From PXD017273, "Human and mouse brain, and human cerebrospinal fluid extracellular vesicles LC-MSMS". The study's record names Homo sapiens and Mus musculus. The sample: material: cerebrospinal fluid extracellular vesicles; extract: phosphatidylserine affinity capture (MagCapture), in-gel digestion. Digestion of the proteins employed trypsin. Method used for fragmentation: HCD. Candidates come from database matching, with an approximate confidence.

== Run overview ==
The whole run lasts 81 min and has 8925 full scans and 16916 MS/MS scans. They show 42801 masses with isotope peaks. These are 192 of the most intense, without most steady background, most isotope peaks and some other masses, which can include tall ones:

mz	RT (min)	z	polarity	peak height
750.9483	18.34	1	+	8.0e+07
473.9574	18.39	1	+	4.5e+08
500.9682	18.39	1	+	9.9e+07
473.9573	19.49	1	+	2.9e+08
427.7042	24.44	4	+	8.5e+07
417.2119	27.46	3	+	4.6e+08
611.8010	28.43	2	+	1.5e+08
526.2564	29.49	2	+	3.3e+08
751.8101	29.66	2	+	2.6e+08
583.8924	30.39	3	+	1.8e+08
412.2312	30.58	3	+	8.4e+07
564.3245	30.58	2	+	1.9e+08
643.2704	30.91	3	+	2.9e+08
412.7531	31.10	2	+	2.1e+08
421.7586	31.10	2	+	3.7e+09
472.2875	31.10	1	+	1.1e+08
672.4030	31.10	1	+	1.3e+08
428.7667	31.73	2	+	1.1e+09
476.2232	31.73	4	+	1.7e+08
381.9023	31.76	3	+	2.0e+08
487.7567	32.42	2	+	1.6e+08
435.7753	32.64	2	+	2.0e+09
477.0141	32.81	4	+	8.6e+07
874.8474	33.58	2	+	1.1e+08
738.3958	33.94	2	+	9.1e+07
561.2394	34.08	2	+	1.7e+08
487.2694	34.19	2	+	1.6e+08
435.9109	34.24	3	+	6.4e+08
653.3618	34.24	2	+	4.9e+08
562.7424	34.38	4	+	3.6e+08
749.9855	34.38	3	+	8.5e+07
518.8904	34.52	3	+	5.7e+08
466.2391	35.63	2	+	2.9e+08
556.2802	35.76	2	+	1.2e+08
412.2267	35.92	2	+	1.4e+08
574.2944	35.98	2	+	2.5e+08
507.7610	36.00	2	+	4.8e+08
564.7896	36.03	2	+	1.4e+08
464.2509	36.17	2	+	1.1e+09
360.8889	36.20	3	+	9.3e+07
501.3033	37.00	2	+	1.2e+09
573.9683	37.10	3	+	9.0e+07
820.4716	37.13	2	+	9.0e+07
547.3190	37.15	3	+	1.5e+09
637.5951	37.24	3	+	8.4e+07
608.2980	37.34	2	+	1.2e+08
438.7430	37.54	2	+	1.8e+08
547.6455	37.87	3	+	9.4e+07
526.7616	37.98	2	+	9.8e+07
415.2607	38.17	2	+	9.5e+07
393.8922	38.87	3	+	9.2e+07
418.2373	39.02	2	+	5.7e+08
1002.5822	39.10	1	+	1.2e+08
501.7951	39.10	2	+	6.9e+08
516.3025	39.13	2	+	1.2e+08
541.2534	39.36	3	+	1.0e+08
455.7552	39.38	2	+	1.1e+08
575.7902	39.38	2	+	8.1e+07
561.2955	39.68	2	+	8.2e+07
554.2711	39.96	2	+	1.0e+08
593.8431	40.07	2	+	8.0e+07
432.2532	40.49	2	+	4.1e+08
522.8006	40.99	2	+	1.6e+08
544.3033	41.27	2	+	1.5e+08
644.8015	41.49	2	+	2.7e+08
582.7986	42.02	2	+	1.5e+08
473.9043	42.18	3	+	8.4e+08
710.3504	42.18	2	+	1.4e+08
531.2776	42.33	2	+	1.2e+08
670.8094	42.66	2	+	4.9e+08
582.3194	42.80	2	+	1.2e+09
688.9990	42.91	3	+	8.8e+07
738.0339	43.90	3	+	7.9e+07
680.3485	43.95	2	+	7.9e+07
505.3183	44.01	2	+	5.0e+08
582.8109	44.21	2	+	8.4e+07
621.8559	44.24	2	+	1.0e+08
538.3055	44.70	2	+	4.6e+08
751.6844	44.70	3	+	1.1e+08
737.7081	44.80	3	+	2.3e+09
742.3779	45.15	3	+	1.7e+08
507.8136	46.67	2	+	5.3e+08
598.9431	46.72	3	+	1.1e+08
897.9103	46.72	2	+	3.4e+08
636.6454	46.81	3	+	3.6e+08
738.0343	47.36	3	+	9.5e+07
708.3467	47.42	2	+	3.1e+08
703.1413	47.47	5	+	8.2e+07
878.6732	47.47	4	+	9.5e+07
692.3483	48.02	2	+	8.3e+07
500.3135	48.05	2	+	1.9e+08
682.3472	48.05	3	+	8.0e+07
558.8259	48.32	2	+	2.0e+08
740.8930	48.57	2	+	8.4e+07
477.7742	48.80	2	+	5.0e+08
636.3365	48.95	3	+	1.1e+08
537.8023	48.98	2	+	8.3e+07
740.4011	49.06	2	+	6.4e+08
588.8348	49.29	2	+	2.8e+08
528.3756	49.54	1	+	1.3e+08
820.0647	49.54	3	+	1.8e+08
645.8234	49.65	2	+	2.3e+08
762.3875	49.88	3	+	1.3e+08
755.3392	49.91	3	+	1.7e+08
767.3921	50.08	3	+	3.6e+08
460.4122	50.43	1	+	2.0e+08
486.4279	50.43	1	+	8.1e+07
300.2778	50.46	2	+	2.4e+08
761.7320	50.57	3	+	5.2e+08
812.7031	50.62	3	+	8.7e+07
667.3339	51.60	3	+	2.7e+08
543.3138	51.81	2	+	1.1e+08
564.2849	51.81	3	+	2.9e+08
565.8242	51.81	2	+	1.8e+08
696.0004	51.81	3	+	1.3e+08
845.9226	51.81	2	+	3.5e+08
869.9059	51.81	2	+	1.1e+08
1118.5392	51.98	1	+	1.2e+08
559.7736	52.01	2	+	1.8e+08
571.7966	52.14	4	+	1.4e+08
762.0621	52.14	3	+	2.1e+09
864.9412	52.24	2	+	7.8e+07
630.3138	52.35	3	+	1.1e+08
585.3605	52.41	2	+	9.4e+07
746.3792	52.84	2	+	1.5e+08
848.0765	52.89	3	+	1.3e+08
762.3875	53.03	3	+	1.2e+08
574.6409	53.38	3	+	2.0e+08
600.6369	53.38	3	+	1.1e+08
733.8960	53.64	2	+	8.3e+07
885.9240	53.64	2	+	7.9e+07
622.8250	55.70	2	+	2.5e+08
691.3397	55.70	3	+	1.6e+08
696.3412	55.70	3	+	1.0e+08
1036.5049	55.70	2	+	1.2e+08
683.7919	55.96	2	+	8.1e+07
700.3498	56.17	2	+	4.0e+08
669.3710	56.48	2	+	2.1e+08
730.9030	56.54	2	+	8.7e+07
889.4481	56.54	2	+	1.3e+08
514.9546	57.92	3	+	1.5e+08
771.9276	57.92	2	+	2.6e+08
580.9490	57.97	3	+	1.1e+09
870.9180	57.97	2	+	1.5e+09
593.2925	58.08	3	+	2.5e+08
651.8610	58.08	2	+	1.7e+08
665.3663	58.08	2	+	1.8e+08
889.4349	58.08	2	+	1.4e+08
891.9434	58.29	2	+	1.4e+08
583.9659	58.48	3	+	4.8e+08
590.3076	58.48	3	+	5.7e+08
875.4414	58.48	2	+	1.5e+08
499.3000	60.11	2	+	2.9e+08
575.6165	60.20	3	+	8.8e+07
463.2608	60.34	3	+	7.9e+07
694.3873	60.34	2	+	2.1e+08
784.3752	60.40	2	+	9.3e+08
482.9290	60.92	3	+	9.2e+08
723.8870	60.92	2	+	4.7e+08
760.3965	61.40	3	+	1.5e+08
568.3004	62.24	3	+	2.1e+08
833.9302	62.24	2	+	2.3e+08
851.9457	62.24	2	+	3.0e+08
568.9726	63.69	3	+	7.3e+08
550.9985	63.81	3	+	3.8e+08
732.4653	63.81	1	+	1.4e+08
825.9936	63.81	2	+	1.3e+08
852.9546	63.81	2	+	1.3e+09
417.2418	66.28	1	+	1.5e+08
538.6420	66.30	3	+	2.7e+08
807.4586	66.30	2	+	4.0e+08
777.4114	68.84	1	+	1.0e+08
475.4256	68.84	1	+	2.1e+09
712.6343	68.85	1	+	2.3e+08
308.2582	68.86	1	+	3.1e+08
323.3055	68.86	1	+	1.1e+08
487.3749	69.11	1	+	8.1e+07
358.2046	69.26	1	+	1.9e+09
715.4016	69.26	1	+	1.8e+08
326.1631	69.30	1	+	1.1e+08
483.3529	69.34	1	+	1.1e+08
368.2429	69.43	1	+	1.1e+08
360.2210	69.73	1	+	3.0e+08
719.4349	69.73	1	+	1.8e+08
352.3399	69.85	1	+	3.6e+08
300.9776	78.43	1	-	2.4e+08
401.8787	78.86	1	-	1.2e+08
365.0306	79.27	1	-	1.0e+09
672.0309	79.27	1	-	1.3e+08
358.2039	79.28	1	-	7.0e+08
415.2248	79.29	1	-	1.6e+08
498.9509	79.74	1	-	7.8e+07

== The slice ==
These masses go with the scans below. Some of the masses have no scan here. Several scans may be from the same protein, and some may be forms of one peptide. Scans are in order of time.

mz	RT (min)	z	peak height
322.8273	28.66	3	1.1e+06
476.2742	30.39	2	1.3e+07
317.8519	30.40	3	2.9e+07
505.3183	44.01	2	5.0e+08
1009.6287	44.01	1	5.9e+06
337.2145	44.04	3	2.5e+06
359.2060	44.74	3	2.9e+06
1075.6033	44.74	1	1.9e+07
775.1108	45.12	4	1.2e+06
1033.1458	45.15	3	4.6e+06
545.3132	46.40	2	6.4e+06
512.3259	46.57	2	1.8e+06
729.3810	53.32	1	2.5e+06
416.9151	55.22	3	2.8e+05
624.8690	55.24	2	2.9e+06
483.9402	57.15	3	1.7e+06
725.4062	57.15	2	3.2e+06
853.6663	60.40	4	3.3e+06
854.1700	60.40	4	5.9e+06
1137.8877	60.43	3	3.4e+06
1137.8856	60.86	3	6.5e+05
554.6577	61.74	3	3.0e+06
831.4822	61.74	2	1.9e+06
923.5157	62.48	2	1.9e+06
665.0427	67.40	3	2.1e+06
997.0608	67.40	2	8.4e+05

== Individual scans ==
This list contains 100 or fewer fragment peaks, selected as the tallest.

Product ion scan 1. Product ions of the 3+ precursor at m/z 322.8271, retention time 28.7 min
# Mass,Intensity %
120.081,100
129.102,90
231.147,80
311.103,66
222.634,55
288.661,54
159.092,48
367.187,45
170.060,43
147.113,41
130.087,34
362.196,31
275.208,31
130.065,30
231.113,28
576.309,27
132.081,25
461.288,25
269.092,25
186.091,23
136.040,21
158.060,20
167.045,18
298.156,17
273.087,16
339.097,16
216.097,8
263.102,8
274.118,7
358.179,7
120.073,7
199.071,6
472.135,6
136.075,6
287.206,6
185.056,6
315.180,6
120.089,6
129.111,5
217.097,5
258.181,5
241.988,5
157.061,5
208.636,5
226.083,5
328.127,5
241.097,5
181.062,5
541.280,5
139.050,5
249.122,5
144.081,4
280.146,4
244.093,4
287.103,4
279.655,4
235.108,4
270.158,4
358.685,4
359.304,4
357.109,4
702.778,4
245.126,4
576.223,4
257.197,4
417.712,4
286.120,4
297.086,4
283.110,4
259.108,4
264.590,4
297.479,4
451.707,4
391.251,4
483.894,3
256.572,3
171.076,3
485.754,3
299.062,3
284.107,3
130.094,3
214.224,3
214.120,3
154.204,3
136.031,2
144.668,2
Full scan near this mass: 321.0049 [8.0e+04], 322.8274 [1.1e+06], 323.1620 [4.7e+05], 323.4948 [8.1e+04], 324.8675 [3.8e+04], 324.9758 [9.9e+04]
Peak identities:
  147.113 y1
  275.208 y2
  461.288 y3
  231.147 y3(2+)
  576.309 y4
  288.661 y4(2+)
  362.196 y5(2+)
  244.093 b2
  129.102 y1-H2O
  130.087 y1-NH3
  257.197 y2-H2O
  258.181 y2-NH3
  222.634 y3-NH3(2+)
  279.655 y4-H2O(2+)
  280.146 y4-NH3(2+)
  417.712 y6-H2O(2+)
  226.083 b2-H2O
  216.097 a2
  235.108 int(FD-CO)
  263.102 int(FD)
  315.180 int(WK)
  120.081 F immonium
  159.092 W immonium
Call: NEFDWKK (confidence 99%)
Source protein: Epoxide hydrolase 1 (EPHX1, P07099)

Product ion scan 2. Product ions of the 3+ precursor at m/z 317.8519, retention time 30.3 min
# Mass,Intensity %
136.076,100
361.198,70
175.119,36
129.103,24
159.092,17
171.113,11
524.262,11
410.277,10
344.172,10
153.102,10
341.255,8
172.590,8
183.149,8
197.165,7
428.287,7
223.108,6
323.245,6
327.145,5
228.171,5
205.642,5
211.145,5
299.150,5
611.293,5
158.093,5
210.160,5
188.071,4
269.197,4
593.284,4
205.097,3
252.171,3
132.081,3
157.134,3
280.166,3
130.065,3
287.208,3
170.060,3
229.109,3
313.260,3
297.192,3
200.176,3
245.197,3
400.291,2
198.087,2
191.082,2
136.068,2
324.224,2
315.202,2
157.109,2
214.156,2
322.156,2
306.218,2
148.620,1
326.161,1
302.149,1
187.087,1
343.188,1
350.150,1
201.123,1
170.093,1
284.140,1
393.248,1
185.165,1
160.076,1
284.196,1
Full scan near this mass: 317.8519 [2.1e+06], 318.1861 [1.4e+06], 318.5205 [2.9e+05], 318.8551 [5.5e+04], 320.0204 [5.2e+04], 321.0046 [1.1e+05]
Peak identities:
  175.119 y1
  361.198 y2
  524.262 y3
  611.293 y4
  228.171 b2
  341.255 b3
  428.287 b4
  157.109 y1-H2O
  158.093 y1-NH3
  343.188 y2-H2O
  344.172 y2-NH3
  172.590 y2-NH3(2+)
  593.284 y4-H2O
  210.160 b2-H2O
  211.145 b2-NH3
  323.245 b3-H2O
  410.277 b4-H2O
  205.642 b4-H2O(2+)
  200.176 a2
  313.260 a3
  400.291 a4
  201.123 int(IS)
  322.156 int(YW-CO)
  350.150 int(YW)
  136.076 Y immonium
  159.092 W immonium
Call: KVISYWR (confidence 99%)
Source protein: Epoxide hydrolase 1 (EPHX1, P07099)

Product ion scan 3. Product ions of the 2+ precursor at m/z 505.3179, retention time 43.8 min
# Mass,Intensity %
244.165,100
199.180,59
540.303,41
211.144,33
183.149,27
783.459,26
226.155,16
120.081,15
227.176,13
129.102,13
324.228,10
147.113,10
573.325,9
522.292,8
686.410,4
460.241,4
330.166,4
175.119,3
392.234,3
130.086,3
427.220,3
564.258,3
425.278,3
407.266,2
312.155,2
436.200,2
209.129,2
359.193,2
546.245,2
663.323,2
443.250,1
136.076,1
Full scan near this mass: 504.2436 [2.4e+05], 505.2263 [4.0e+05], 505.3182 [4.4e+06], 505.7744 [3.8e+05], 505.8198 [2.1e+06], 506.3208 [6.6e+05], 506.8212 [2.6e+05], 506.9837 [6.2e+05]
Peak identities:
  147.113 y1
  244.165 y2
  359.193 y3
  460.241 y4
  573.325 y5
  686.410 y6
  783.459 y7
  392.234 y7(2+)
  227.176 b2
  324.228 b3
  129.102 y1-H2O
  130.086 y1-NH3
  226.155 y2-H2O
  199.180 a2
  183.149 int(IP-CO)
  211.144 int(IP)
  312.155 int(LTD-H2O)
  330.166 int(LTD)
  425.278 int(PLLT)
  427.220 int(LTDP)
  443.250 int(LLTD)
  540.303 int(PLLTD)
Call: IIPLLTDPK (confidence 99%)
Source protein: Epoxide hydrolase 1 (EPHX1, P07099)

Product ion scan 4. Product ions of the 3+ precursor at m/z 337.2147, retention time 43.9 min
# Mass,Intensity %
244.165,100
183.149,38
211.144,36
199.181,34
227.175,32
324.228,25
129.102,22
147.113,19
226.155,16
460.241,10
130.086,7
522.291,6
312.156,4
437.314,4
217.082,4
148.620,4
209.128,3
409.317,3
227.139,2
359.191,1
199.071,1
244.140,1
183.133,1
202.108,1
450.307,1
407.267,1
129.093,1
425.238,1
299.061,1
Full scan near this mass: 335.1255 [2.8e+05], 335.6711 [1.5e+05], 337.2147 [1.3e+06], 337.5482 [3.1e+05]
The same neutral mass as scan 3, at another charge and at about the same time. Recurring here: scan 3's b2, b3, y1, y2, y3 and y4.
Peak identities:
  147.113 y1
  244.165 y2
  359.191 y3
  460.241 y4
  227.175 b2
  324.228 b3
  437.314 b4
  129.102 y1-H2O
  130.086 y1-NH3
  226.155 y2-H2O
  227.139 y2-NH3
  199.181 a2
  409.317 a4
  183.149 int(IP-CO)
  199.071 int(TD-H2O)
  211.144 int(IP)
  217.082 int(TD)
Call: IIPLLTDPK (confidence 99%)
Source protein: Epoxide hydrolase 1 (EPHX1, P07099)

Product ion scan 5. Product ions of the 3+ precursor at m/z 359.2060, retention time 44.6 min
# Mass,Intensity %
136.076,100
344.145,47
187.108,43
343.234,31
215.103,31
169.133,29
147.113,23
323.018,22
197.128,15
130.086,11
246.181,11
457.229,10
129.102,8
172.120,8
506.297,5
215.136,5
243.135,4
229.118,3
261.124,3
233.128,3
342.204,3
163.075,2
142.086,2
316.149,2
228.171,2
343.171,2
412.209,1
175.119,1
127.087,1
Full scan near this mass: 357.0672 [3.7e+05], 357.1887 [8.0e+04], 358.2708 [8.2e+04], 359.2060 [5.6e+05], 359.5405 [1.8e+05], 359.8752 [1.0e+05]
Peak identities:
  147.113 y1
  246.181 y2
  343.234 y3
  172.120 y3(2+)
  506.297 y4
  215.103 b2
  344.145 b3
  457.229 b4
  129.102 y1-H2O
  130.086 y1-NH3
  228.171 y2-H2O
  187.108 a2
  316.149 a3
  169.133 int(PV-CO)
  197.128 int(PV)
  229.118 int(VE)
  233.128 int(YP-CO)
  243.135 int(EL)
  261.124 int(YP)
  342.204 int(VEL)
  136.076 Y immonium
Call: DVELLYPVK (confidence 99%)
Source protein: Epoxide hydrolase 1 (EPHX1, P07099)

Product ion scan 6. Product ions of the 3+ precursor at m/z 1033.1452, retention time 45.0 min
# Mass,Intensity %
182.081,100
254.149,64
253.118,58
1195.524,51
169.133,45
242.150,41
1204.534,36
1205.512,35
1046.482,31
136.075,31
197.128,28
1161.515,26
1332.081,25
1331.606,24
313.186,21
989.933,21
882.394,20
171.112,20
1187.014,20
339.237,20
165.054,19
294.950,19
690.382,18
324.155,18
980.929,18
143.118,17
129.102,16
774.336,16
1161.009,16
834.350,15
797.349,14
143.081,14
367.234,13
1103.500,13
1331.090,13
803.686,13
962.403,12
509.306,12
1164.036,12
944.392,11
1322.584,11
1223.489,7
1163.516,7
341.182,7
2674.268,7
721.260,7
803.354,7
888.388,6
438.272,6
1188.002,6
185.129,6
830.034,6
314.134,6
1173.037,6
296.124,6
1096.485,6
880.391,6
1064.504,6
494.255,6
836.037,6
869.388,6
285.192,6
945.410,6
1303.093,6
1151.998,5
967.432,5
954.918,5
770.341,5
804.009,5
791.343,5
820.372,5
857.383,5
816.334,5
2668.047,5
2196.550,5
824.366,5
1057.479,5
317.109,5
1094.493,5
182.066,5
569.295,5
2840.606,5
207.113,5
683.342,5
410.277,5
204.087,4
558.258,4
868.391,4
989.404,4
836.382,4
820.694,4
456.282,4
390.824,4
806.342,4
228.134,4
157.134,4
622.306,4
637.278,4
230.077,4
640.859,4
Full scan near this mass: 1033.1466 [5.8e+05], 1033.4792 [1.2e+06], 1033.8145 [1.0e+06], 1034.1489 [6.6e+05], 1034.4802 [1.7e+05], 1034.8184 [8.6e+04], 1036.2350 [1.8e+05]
Peak identities:
  182.081 y1
  253.118 y2
  324.155 y3
  494.255 y5
  690.382 y7
  721.260 b6
  834.350 b7
  962.403 b8
  1223.489 b10
  882.394 b15(2+)
  989.933 b18(2+)
  1046.482 b19(2+)
  1103.500 b20(2+)
  1161.009 b21(2+)
  1204.534 b22(2+)
  1331.090 b25(2+)
  816.334 b7-H2O
  944.392 b8-H2O
  945.410 b17-H2O(2+)
  980.929 b18-H2O(2+)
  1094.493 b20-H2O(2+)
  1151.998 b21-H2O(2+)
  1195.524 b22-H2O(2+)
  1322.584 b25-NH3(2+)
  242.150 int(GLA)
  254.149 int(PVG)
  296.124 int(PDT-H2O)
  313.186 int(GLAA)
  314.134 int(PDT)
  317.109 int(NDS)
  341.182 int(KPD)
  367.234 int(PVGL)
  438.272 int(PVGLA)
  509.306 int(PVGLAA)
  136.075 Y immonium
  1161.515 b21(2+)+i
Call: ESGYM[+15.9949]HIQC[+57.0215]TKPDTVGSALNDSPVGLAAY (confidence 99%)
Source protein: Epoxide hydrolase 1 (EPHX1, P07099)

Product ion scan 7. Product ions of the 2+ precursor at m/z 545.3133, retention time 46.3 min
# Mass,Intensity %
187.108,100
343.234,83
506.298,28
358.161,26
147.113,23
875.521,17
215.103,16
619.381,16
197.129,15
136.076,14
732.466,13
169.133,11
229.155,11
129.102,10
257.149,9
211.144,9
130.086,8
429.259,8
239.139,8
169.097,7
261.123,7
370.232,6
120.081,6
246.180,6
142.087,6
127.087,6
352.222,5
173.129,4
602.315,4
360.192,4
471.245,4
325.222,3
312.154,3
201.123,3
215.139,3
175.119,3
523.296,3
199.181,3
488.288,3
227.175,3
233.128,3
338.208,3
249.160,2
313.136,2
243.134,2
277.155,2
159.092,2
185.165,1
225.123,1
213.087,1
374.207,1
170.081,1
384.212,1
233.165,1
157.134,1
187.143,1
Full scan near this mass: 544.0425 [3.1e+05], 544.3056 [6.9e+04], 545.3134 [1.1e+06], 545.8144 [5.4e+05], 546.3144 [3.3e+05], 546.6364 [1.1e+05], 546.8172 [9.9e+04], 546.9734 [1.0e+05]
Compared with scan 5, this peptide measures about 14.02 Da heavier. The peaks in common include scan 5's b2, y1, y2, y3 and y4. Shifted by that mass: that scan's b3 to 358.161, b4 to 471.245.
Peak identities:
  147.113 y1
  246.180 y2
  343.234 y3
  506.298 y4
  619.381 y5
  732.466 y6
  875.521 y7
  215.103 b2
  358.161 b3
  471.245 b4
  129.102 y1-H2O
  130.086 y1-NH3
  229.155 y2-NH3
  325.222 y3-H2O
  488.288 y4-H2O
  429.259 y7-H2O(2+)
  187.108 a2
  169.133 int(PV-CO)
  197.129 int(PV)
  199.181 int(LL-CO)
  215.139 int(VE[+14.0157]-CO)
  225.123 int(VE[+14.0157]-H2O)
  227.175 int(LL)
  233.128 int(YP-CO)
  239.139 int(E[+14.0157]L-H2O)
  243.134 int(VE[+14.0157])
  249.160 int(LY-CO)
  257.149 int(E[+14.0157]L)
  261.123 int(YP)
  277.155 int(LY)
  352.222 int(E[+14.0157]LL-H2O)
  360.192 int(YPV)
  370.232 int(E[+14.0157]LL)
  374.207 int(LYP)
  136.076 Y immonium
Call: DVE[+14.0157]LLYPVK (confidence 90%)
Source protein: Epoxide hydrolase 1 (EPHX1, P07099)

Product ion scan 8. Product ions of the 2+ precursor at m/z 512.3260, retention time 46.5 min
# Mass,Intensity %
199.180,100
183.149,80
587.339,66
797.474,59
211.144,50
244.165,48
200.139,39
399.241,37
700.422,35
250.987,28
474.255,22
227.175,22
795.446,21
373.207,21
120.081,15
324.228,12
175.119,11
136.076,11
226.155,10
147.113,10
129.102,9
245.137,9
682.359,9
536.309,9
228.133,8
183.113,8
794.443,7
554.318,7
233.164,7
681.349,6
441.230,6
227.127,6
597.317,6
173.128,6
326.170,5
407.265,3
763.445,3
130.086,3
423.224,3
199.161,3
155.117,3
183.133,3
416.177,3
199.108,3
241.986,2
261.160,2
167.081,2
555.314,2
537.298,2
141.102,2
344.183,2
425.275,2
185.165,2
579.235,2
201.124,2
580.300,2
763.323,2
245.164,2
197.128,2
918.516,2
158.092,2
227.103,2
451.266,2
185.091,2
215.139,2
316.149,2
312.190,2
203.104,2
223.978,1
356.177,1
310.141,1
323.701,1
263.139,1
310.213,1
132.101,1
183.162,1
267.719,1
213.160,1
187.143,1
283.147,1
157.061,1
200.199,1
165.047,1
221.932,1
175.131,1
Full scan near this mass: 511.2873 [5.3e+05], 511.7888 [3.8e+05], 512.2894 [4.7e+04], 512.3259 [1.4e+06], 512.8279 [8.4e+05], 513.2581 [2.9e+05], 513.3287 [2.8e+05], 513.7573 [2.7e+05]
Peak identities: nothing assigned
Call: none found

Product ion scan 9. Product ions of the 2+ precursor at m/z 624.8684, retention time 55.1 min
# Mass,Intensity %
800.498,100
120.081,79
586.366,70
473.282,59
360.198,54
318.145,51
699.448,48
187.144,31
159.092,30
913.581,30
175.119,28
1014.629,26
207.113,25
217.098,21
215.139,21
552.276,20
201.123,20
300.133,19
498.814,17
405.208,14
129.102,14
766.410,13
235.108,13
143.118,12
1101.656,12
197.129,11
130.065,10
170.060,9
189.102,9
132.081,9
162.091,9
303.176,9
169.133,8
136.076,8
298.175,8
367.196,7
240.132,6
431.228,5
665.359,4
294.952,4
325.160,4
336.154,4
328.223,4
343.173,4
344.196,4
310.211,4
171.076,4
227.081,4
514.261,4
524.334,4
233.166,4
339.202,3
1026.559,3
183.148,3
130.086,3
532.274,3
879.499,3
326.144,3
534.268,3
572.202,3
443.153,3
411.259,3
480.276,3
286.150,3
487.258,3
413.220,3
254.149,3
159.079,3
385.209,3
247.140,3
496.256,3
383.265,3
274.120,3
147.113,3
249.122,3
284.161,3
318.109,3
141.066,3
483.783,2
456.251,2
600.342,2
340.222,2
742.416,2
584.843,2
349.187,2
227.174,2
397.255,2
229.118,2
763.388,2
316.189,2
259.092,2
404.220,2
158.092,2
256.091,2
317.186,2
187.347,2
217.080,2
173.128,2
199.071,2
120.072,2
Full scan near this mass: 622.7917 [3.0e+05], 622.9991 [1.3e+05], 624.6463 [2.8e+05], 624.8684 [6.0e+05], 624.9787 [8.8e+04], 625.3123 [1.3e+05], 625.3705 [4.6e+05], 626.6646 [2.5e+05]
Peak identities:
  175.119 y1
  303.176 y2
  360.198 y3
  473.282 y4
  586.366 y5
  699.448 y6
  800.498 y7
  913.581 y8
  1014.629 y9
  1101.656 y10
  235.108 b2
  336.154 b3
  158.092 y1-NH3
  286.150 y2-NH3
  343.173 y3-NH3
  456.251 y4-NH3
  498.814 y9-H2O(2+)
  217.098 b2-H2O
  318.145 b3-H2O
  431.228 b4-H2O
  532.274 b5-H2O
  207.113 a2
  187.144 int(TL-CO)
  197.129 int(TL-H2O)
  215.139 int(TL)
  227.174 int(LL)
  310.211 int(LTL-H2O)
  328.223 int(LTL)
  120.081 F immonium
Call: FSTLTLLLGQR (confidence 99%)
Source protein: Epoxide hydrolase 1 (EPHX1, P07099)

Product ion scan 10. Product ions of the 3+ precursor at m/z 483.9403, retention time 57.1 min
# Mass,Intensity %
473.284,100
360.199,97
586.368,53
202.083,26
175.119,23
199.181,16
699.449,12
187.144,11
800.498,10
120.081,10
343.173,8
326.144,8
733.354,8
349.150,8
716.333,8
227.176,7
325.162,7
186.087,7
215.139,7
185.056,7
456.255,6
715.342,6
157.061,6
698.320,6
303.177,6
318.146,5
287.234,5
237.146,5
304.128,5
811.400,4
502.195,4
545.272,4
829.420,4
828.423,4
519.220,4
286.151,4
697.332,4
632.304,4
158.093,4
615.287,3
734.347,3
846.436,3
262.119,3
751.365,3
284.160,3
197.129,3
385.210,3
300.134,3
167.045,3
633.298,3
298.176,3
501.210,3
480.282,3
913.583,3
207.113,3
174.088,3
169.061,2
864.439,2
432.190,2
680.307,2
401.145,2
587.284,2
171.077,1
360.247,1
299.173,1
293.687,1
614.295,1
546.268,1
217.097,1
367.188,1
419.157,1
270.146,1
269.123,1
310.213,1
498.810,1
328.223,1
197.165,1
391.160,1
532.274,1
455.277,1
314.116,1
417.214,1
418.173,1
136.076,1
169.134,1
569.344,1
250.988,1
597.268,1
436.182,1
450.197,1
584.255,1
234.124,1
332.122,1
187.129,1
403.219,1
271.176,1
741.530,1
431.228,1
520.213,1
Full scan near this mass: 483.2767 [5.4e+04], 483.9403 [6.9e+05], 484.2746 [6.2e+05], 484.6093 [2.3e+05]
Compared with scan 9, this peptide measures about 201.08 Da heavier. Recurring here: scan 9's y1, y2, y3, y4, y5, y6, y7 and y8. Moved by the same mass: scan 9's b2 to 436.182 (b4 here).
Peak identities:
  175.119 y1
  303.177 y2
  360.199 y3
  473.284 y4
  237.146 y4(2+)
  586.368 y5
  293.687 y5(2+)
  699.449 y6
  800.498 y7
  913.583 y8
  202.083 b2
  349.150 b3
  436.182 b4
  751.365 b7
  864.439 b8
  158.093 y1-NH3
  286.151 y2-NH3
  343.173 y3-NH3
  456.255 y4-NH3
  569.344 y5-NH3
  498.810 y9-H2O(2+)
  185.056 b2-NH3
  332.122 b3-NH3
  418.173 b4-H2O
  419.157 b4-NH3
  519.220 b5-H2O
  632.304 b6-H2O
  733.354 b7-H2O
  846.436 b8-H2O
  174.088 a2
  186.087 int(GQ)
  187.144 int(TL-CO)
  197.129 int(TL-H2O)
  199.181 int(LL-CO)
  215.139 int(TL)
  227.176 int(LL)
  234.124 int(NF-CO)
  262.119 int(NF)
  299.173 int(LGQ)
  310.213 int(LTL-H2O)
  328.223 int(LTL)
  403.219 int(STLT)
  450.197 int(NFST)
  120.081 F immonium
Call: SNFSTLTLLLGQR (confidence 99%)
Source protein: Epoxide hydrolase 1 (EPHX1, P07099)

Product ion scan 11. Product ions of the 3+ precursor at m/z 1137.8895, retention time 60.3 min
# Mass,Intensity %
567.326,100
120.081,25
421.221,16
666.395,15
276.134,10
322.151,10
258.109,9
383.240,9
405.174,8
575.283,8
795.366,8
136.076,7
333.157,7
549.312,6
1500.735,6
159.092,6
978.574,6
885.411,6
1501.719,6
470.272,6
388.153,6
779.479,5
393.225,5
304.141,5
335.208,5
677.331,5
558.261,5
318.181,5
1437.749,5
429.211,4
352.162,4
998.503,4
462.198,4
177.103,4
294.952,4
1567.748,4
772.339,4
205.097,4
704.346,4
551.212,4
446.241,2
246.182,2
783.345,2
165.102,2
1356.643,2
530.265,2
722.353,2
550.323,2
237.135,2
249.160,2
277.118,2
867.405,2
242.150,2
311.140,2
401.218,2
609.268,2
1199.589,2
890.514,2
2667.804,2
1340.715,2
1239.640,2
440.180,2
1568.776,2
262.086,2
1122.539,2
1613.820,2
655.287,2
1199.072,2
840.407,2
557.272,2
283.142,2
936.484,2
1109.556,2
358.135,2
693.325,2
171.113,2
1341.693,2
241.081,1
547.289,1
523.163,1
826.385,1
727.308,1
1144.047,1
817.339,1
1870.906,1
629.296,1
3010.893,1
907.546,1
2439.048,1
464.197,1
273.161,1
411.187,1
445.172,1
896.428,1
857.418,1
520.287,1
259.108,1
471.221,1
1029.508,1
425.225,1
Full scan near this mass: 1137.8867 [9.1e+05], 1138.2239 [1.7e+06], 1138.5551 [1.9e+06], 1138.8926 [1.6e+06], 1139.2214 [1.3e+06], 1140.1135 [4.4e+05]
Peak identities:
  246.182 y2
  383.240 y3
  470.272 y4
  567.326 y5
  666.395 y6
  779.479 y7
  907.546 y8
  978.574 y9
  1340.715 y12
  1500.735 y13
  1613.820 y14
  171.113 b2
  318.181 b3
  446.241 b4
  575.283 b5
  722.353 b6
  885.411 b7
  998.503 b8
  549.312 y5-H2O
  890.514 y8-NH3
  1199.072 y22-NH3(2+)
  429.211 b4-NH3
  557.272 b5-H2O
  558.261 b5-NH3
  704.346 b6-H2O
  867.405 b7-H2O
  547.289 a5
  857.418 a7
  177.103 int(GF-CO)
  205.097 int(GF)
  237.135 int(HV)
  242.150 int(IQ)
  258.109 int(QE)
  259.108 int(EF-H2O)
  262.086 int(C[+57.0215]T)
  276.134 int(FQ)
  277.118 int(EF)
  283.142 int(FY-CO)
  304.141 int(PSH-H2O)
  311.140 int(FY)
  322.151 int(PSH)
  333.157 int(GFQ)
  358.135 int(QGGD)
  405.174 int(FQE)
  421.221 int(VPSH)
  440.180 int(EFY)
  462.198 int(GFQE)
  523.163 int(C[+57.0215]TNM[+15.9949])
  120.081 F immonium
  136.076 Y immonium
  159.092 W immonium
Call: LGFQEFYIQGGDWGSLIC[+57.0215]TNM[+15.9949]AQLVPSHVK (confidence 99%)
Source protein: Epoxide hydrolase 1 (EPHX1, P07099)

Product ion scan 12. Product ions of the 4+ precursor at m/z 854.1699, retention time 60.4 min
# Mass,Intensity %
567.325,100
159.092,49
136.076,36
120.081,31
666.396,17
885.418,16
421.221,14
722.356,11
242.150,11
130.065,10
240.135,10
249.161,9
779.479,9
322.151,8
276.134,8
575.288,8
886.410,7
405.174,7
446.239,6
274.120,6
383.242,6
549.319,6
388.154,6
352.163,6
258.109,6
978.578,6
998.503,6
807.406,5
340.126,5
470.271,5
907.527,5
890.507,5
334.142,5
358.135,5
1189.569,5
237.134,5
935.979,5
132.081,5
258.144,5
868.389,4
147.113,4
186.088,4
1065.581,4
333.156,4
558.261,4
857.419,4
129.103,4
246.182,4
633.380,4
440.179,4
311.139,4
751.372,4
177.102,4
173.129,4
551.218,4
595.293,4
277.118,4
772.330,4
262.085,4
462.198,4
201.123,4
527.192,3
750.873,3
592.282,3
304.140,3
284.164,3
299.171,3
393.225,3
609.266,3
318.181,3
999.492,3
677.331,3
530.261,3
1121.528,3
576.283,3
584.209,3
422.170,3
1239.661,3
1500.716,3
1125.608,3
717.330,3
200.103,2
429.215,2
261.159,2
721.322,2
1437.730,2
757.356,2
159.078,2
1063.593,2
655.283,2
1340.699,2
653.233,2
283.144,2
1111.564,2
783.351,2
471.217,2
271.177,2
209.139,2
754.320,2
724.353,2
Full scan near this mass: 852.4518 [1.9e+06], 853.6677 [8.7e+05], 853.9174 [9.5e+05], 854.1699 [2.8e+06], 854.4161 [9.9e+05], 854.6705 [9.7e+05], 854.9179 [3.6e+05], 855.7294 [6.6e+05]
Peak identities:
  147.113 y1
  246.182 y2
  383.242 y3
  470.271 y4
  567.325 y5
  284.164 y5(2+)
  666.396 y6
  779.479 y7
  907.527 y8
  978.578 y9
  1125.608 y10
  1239.661 y11
  1340.699 y12
  1500.716 y13
  750.873 y13(2+)
  807.406 y14(2+)
  935.979 y17(2+)
  318.181 b3
  446.239 b4
  575.288 b5
  722.356 b6
  885.418 b7
  998.503 b8
  129.103 y1-H2O
  549.319 y5-H2O
  890.507 y8-NH3
  429.215 b4-NH3
  558.261 b5-NH3
  868.389 b7-NH3
  857.419 a7
  173.129 int(SL-CO)
  186.088 int(QG)
  200.103 int(AQ)
  201.123 int(SL)
  209.139 int(HV-CO)
  237.134 int(HV)
  240.135 int(GSL-H2O)
  242.150 int(IQ)
  258.109 int(QE)
  258.144 int(GSL)
  262.085 int(C[+57.0215]T)
  274.120 int(IC[+57.0215])
  276.134 int(FQ)
  277.118 int(EF)
  283.144 int(FY-CO)
  299.171 int(IQG)
  304.140 int(PSH-H2O)
  311.139 int(FY)
  322.151 int(PSH)
  333.156 int(GFQ)
  358.135 int(QGGD)
  421.221 int(VPSH)
  422.170 int(EFY-H2O)
  440.179 int(EFY)
  462.198 int(GFQE)
  120.081 F immonium
  136.076 Y immonium
  159.092 W immonium
  751.372 y13(2+)+i
Call: LGFQEFYIQGGDWGSLIC[+57.0215]TNM[+15.9949]AQLVPSHVK via the M+2 peak (confidence 99%)
Source protein: Epoxide hydrolase 1 (EPHX1, P07099)

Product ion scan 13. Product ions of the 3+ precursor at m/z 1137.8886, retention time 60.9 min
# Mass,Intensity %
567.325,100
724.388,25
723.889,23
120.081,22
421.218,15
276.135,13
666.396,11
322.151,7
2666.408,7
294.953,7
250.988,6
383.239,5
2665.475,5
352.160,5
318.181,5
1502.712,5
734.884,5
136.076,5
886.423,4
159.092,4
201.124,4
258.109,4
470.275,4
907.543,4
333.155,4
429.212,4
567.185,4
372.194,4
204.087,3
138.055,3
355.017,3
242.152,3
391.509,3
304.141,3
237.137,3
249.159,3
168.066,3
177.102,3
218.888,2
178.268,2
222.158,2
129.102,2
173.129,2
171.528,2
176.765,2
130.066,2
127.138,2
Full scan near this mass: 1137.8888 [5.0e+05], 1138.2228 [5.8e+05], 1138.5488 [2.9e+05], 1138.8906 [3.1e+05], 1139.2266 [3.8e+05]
Same precursor as scan 11. The peaks in common include that scan's b3, y3, y4, y5, y6 and y8.
Peak identities:
  383.239 y3
  470.275 y4
  567.325 y5
  666.396 y6
  907.543 y8
  318.181 b3
  129.102 y1-H2O
  429.212 b4-NH3
  173.129 int(SL-CO)
  201.124 int(SL)
  237.137 int(HV)
  242.152 int(IQ)
  258.109 int(QE)
  276.135 int(FQ)
  304.141 int(PSH-H2O)
  322.151 int(PSH)
  333.155 int(GFQ)
  421.218 int(VPSH)
  120.081 F immonium
  136.076 Y immonium
  159.092 W immonium
Call: LGFQEFYIQGGDWGSLIC[+57.0215]TNM[+15.9949]AQLVPSHVK (confidence 60%)
Source protein: Epoxide hydrolase 1 (EPHX1, P07099), if the peptide is right

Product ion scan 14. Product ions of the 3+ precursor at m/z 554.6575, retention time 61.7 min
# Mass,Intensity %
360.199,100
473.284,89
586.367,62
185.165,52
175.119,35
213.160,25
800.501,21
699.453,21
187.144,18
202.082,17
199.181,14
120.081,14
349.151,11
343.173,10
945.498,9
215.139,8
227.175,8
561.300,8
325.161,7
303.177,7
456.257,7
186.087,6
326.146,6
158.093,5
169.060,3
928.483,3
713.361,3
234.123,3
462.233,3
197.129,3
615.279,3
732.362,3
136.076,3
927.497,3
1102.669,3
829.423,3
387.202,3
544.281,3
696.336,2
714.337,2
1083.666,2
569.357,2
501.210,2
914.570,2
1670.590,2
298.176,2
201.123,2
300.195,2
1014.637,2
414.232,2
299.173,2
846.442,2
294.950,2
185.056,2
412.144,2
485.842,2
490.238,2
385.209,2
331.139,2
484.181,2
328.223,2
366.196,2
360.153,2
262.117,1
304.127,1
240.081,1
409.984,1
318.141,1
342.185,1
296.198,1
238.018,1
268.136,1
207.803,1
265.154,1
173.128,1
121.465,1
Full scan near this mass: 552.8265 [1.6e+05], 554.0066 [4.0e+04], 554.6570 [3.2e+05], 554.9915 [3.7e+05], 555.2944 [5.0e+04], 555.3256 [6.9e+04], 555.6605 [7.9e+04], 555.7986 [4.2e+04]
Relative to scan 10, this peptide measures about 212.15 Da heavier. Shared peaks include scan 10's y1, y2, y3, y4, y5, y6 and y7. Moved by the same mass: scan 10's b2 to 414.232 (b4 here), b3 to 561.300 (b5 here).
Peak identities:
  175.119 y1
  303.177 y2
  360.199 y3
  473.284 y4
  586.367 y5
  699.453 y6
  800.501 y7
  1014.637 y9
  213.160 b2
  300.195 b3
  414.232 b4
  561.300 b5
  158.093 y1-NH3
  343.173 y3-NH3
  456.257 y4-NH3
  1083.666 y10-H2O
  544.281 b5-NH3
  732.362 b7-NH3
  945.498 b9-H2O
  185.165 a2
  173.128 int(LS-CO)
  186.087 int(GQ)
  187.144 int(TL-CO)
  197.129 int(TL-H2O)
  199.181 int(LL-CO)
  201.123 int(LS)
  202.082 int(SN)
  215.139 int(TL)
  227.175 int(LL)
  234.123 int(NF-CO)
  262.117 int(NF)
  299.173 int(LGQ)
  328.223 int(LTL)
  331.139 int(SNF-H2O)
  349.151 int(SNF)
  462.233 int(LSNF)
  120.081 F immonium
Call: VLSNFSTLTLLLGQR (confidence 99%)
Source protein: Epoxide hydrolase 1 (EPHX1, P07099)

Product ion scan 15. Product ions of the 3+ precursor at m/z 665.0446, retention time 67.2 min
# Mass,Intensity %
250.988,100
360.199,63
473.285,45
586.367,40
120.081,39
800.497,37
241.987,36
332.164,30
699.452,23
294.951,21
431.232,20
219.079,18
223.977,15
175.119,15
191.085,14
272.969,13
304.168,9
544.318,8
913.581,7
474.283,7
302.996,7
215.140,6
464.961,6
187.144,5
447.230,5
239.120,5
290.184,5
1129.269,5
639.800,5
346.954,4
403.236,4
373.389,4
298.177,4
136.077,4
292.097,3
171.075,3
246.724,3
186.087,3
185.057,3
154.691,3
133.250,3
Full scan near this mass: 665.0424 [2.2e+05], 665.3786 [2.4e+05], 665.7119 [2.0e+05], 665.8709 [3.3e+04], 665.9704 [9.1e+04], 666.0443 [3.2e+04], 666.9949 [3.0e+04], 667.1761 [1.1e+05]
Compared with scan 14, this peptide measures about 331.16 Da heavier. Recurring here: scan 14's y1, y3, y4, y5, y6 and y7. Moved by the same mass: that scan's b2 to 544.318 (b5 here).
Peak identities:
  175.119 y1
  360.199 y3
  473.285 y4
  586.367 y5
  699.452 y6
  800.497 y7
  913.581 y8
  219.079 b2
  332.164 b3
  431.232 b4
  544.318 b5
  191.085 a2
  304.168 a3
  403.236 a4
  186.087 int(GQ)
  187.144 int(TL-CO)
  215.140 int(TL)
  120.081 F immonium
Call: M[+15.9949]ALVLSNFSTLTLLLGQR (confidence 99%)
Source protein: Epoxide hydrolase 1 (EPHX1, P07099)

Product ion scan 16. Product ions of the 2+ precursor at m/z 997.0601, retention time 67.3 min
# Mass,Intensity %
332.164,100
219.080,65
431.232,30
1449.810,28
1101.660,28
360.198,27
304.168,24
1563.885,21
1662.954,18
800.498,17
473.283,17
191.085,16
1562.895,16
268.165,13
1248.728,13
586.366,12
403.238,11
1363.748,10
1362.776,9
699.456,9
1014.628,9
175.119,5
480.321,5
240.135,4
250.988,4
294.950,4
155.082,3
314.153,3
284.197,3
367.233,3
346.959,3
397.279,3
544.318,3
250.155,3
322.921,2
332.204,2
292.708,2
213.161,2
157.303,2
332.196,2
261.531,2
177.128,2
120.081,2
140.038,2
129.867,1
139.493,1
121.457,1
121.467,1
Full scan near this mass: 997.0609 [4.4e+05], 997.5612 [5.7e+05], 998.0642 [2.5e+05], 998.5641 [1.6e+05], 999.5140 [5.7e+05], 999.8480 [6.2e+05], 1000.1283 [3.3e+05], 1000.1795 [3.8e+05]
The same neutral mass as scan 15, in a different charge state and at about the same time. Recurring here: that scan's b4, b5, y1, y3, y4, y5, y6 and y7.
Peak identities:
  175.119 y1
  360.198 y3
  473.283 y4
  586.366 y5
  699.456 y6
  800.498 y7
  1014.628 y9
  1101.660 y10
  1248.728 y11
  1362.776 y12
  1449.810 y13
  1562.895 y14
  219.080 b2
  332.164 b3
  431.232 b4
  544.318 b5
  155.082 b2-CH4SO
  268.165 b3-CH4SO
  314.153 b3-H2O
  367.233 b4-CH4SO
  480.321 b5-CH4SO
  191.085 a2
  304.168 a3
  403.238 a4
  213.161 int(LV)
  284.197 int(ALV)
  397.279 int(ALVL)
  120.081 F immonium
Call: M[+15.9949]ALVLSNFSTLTLLLGQR (confidence 99%)
Source protein: Epoxide hydrolase 1 (EPHX1, P07099)

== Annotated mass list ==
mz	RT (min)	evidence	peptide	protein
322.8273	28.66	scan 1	NEFDWKK	EPHX1
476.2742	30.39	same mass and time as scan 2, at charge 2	KVISYWR	EPHX1
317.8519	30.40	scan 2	KVISYWR	EPHX1
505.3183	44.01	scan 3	IIPLLTDPK	EPHX1
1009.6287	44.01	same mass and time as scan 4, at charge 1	IIPLLTDPK	EPHX1
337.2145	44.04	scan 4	IIPLLTDPK	EPHX1
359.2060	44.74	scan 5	DVELLYPVK	EPHX1
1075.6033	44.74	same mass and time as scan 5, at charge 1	DVELLYPVK	EPHX1
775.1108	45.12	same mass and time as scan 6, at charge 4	ESGYM[+15.9949]HIQC[+57.0215]TKPDTVGSALNDSPVGLAAY	EPHX1
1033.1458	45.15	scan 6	ESGYM[+15.9949]HIQC[+57.0215]TKPDTVGSALNDSPVGLAAY	EPHX1
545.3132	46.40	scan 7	DVE[+14.0157]LLYPVK	EPHX1
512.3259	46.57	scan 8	not assigned	-
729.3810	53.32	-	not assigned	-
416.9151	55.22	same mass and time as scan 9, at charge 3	FSTLTLLLGQR	EPHX1
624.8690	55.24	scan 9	FSTLTLLLGQR	EPHX1
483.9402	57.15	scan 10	SNFSTLTLLLGQR	EPHX1
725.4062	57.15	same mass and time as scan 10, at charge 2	SNFSTLTLLLGQR	EPHX1
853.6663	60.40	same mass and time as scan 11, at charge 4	LGFQEFYIQGGDWGSLIC[+57.0215]TNM[+15.9949]AQLVPSHVK	EPHX1
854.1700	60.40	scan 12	LGFQEFYIQGGDWGSLIC[+57.0215]TNM[+15.9949]AQLVPSHVK via the M+2 peak	EPHX1
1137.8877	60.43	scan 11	LGFQEFYIQGGDWGSLIC[+57.0215]TNM[+15.9949]AQLVPSHVK	EPHX1
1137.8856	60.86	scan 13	LGFQEFYIQGGDWGSLIC[+57.0215]TNM[+15.9949]AQLVPSHVK (uncertain)	EPHX1, if the peptide is right
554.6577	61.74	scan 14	VLSNFSTLTLLLGQR	EPHX1
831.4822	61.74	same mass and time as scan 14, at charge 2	VLSNFSTLTLLLGQR	EPHX1
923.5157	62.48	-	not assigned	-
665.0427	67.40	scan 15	M[+15.9949]ALVLSNFSTLTLLLGQR	EPHX1
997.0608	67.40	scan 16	M[+15.9949]ALVLSNFSTLTLLLGQR	EPHX1

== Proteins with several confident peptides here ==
- Scans 1, 2, 3, 4, 5, 6, 7, 9, 10, 11, 12, 14, 15 and 16: 10 peptides of Epoxide hydrolase 1 (EPHX1, P07099). These scans cover residues 92-105, 160-168, 215-244, 250-267, 278-286 and 296-324 of its 455 residues. Scan 13 may belong here too.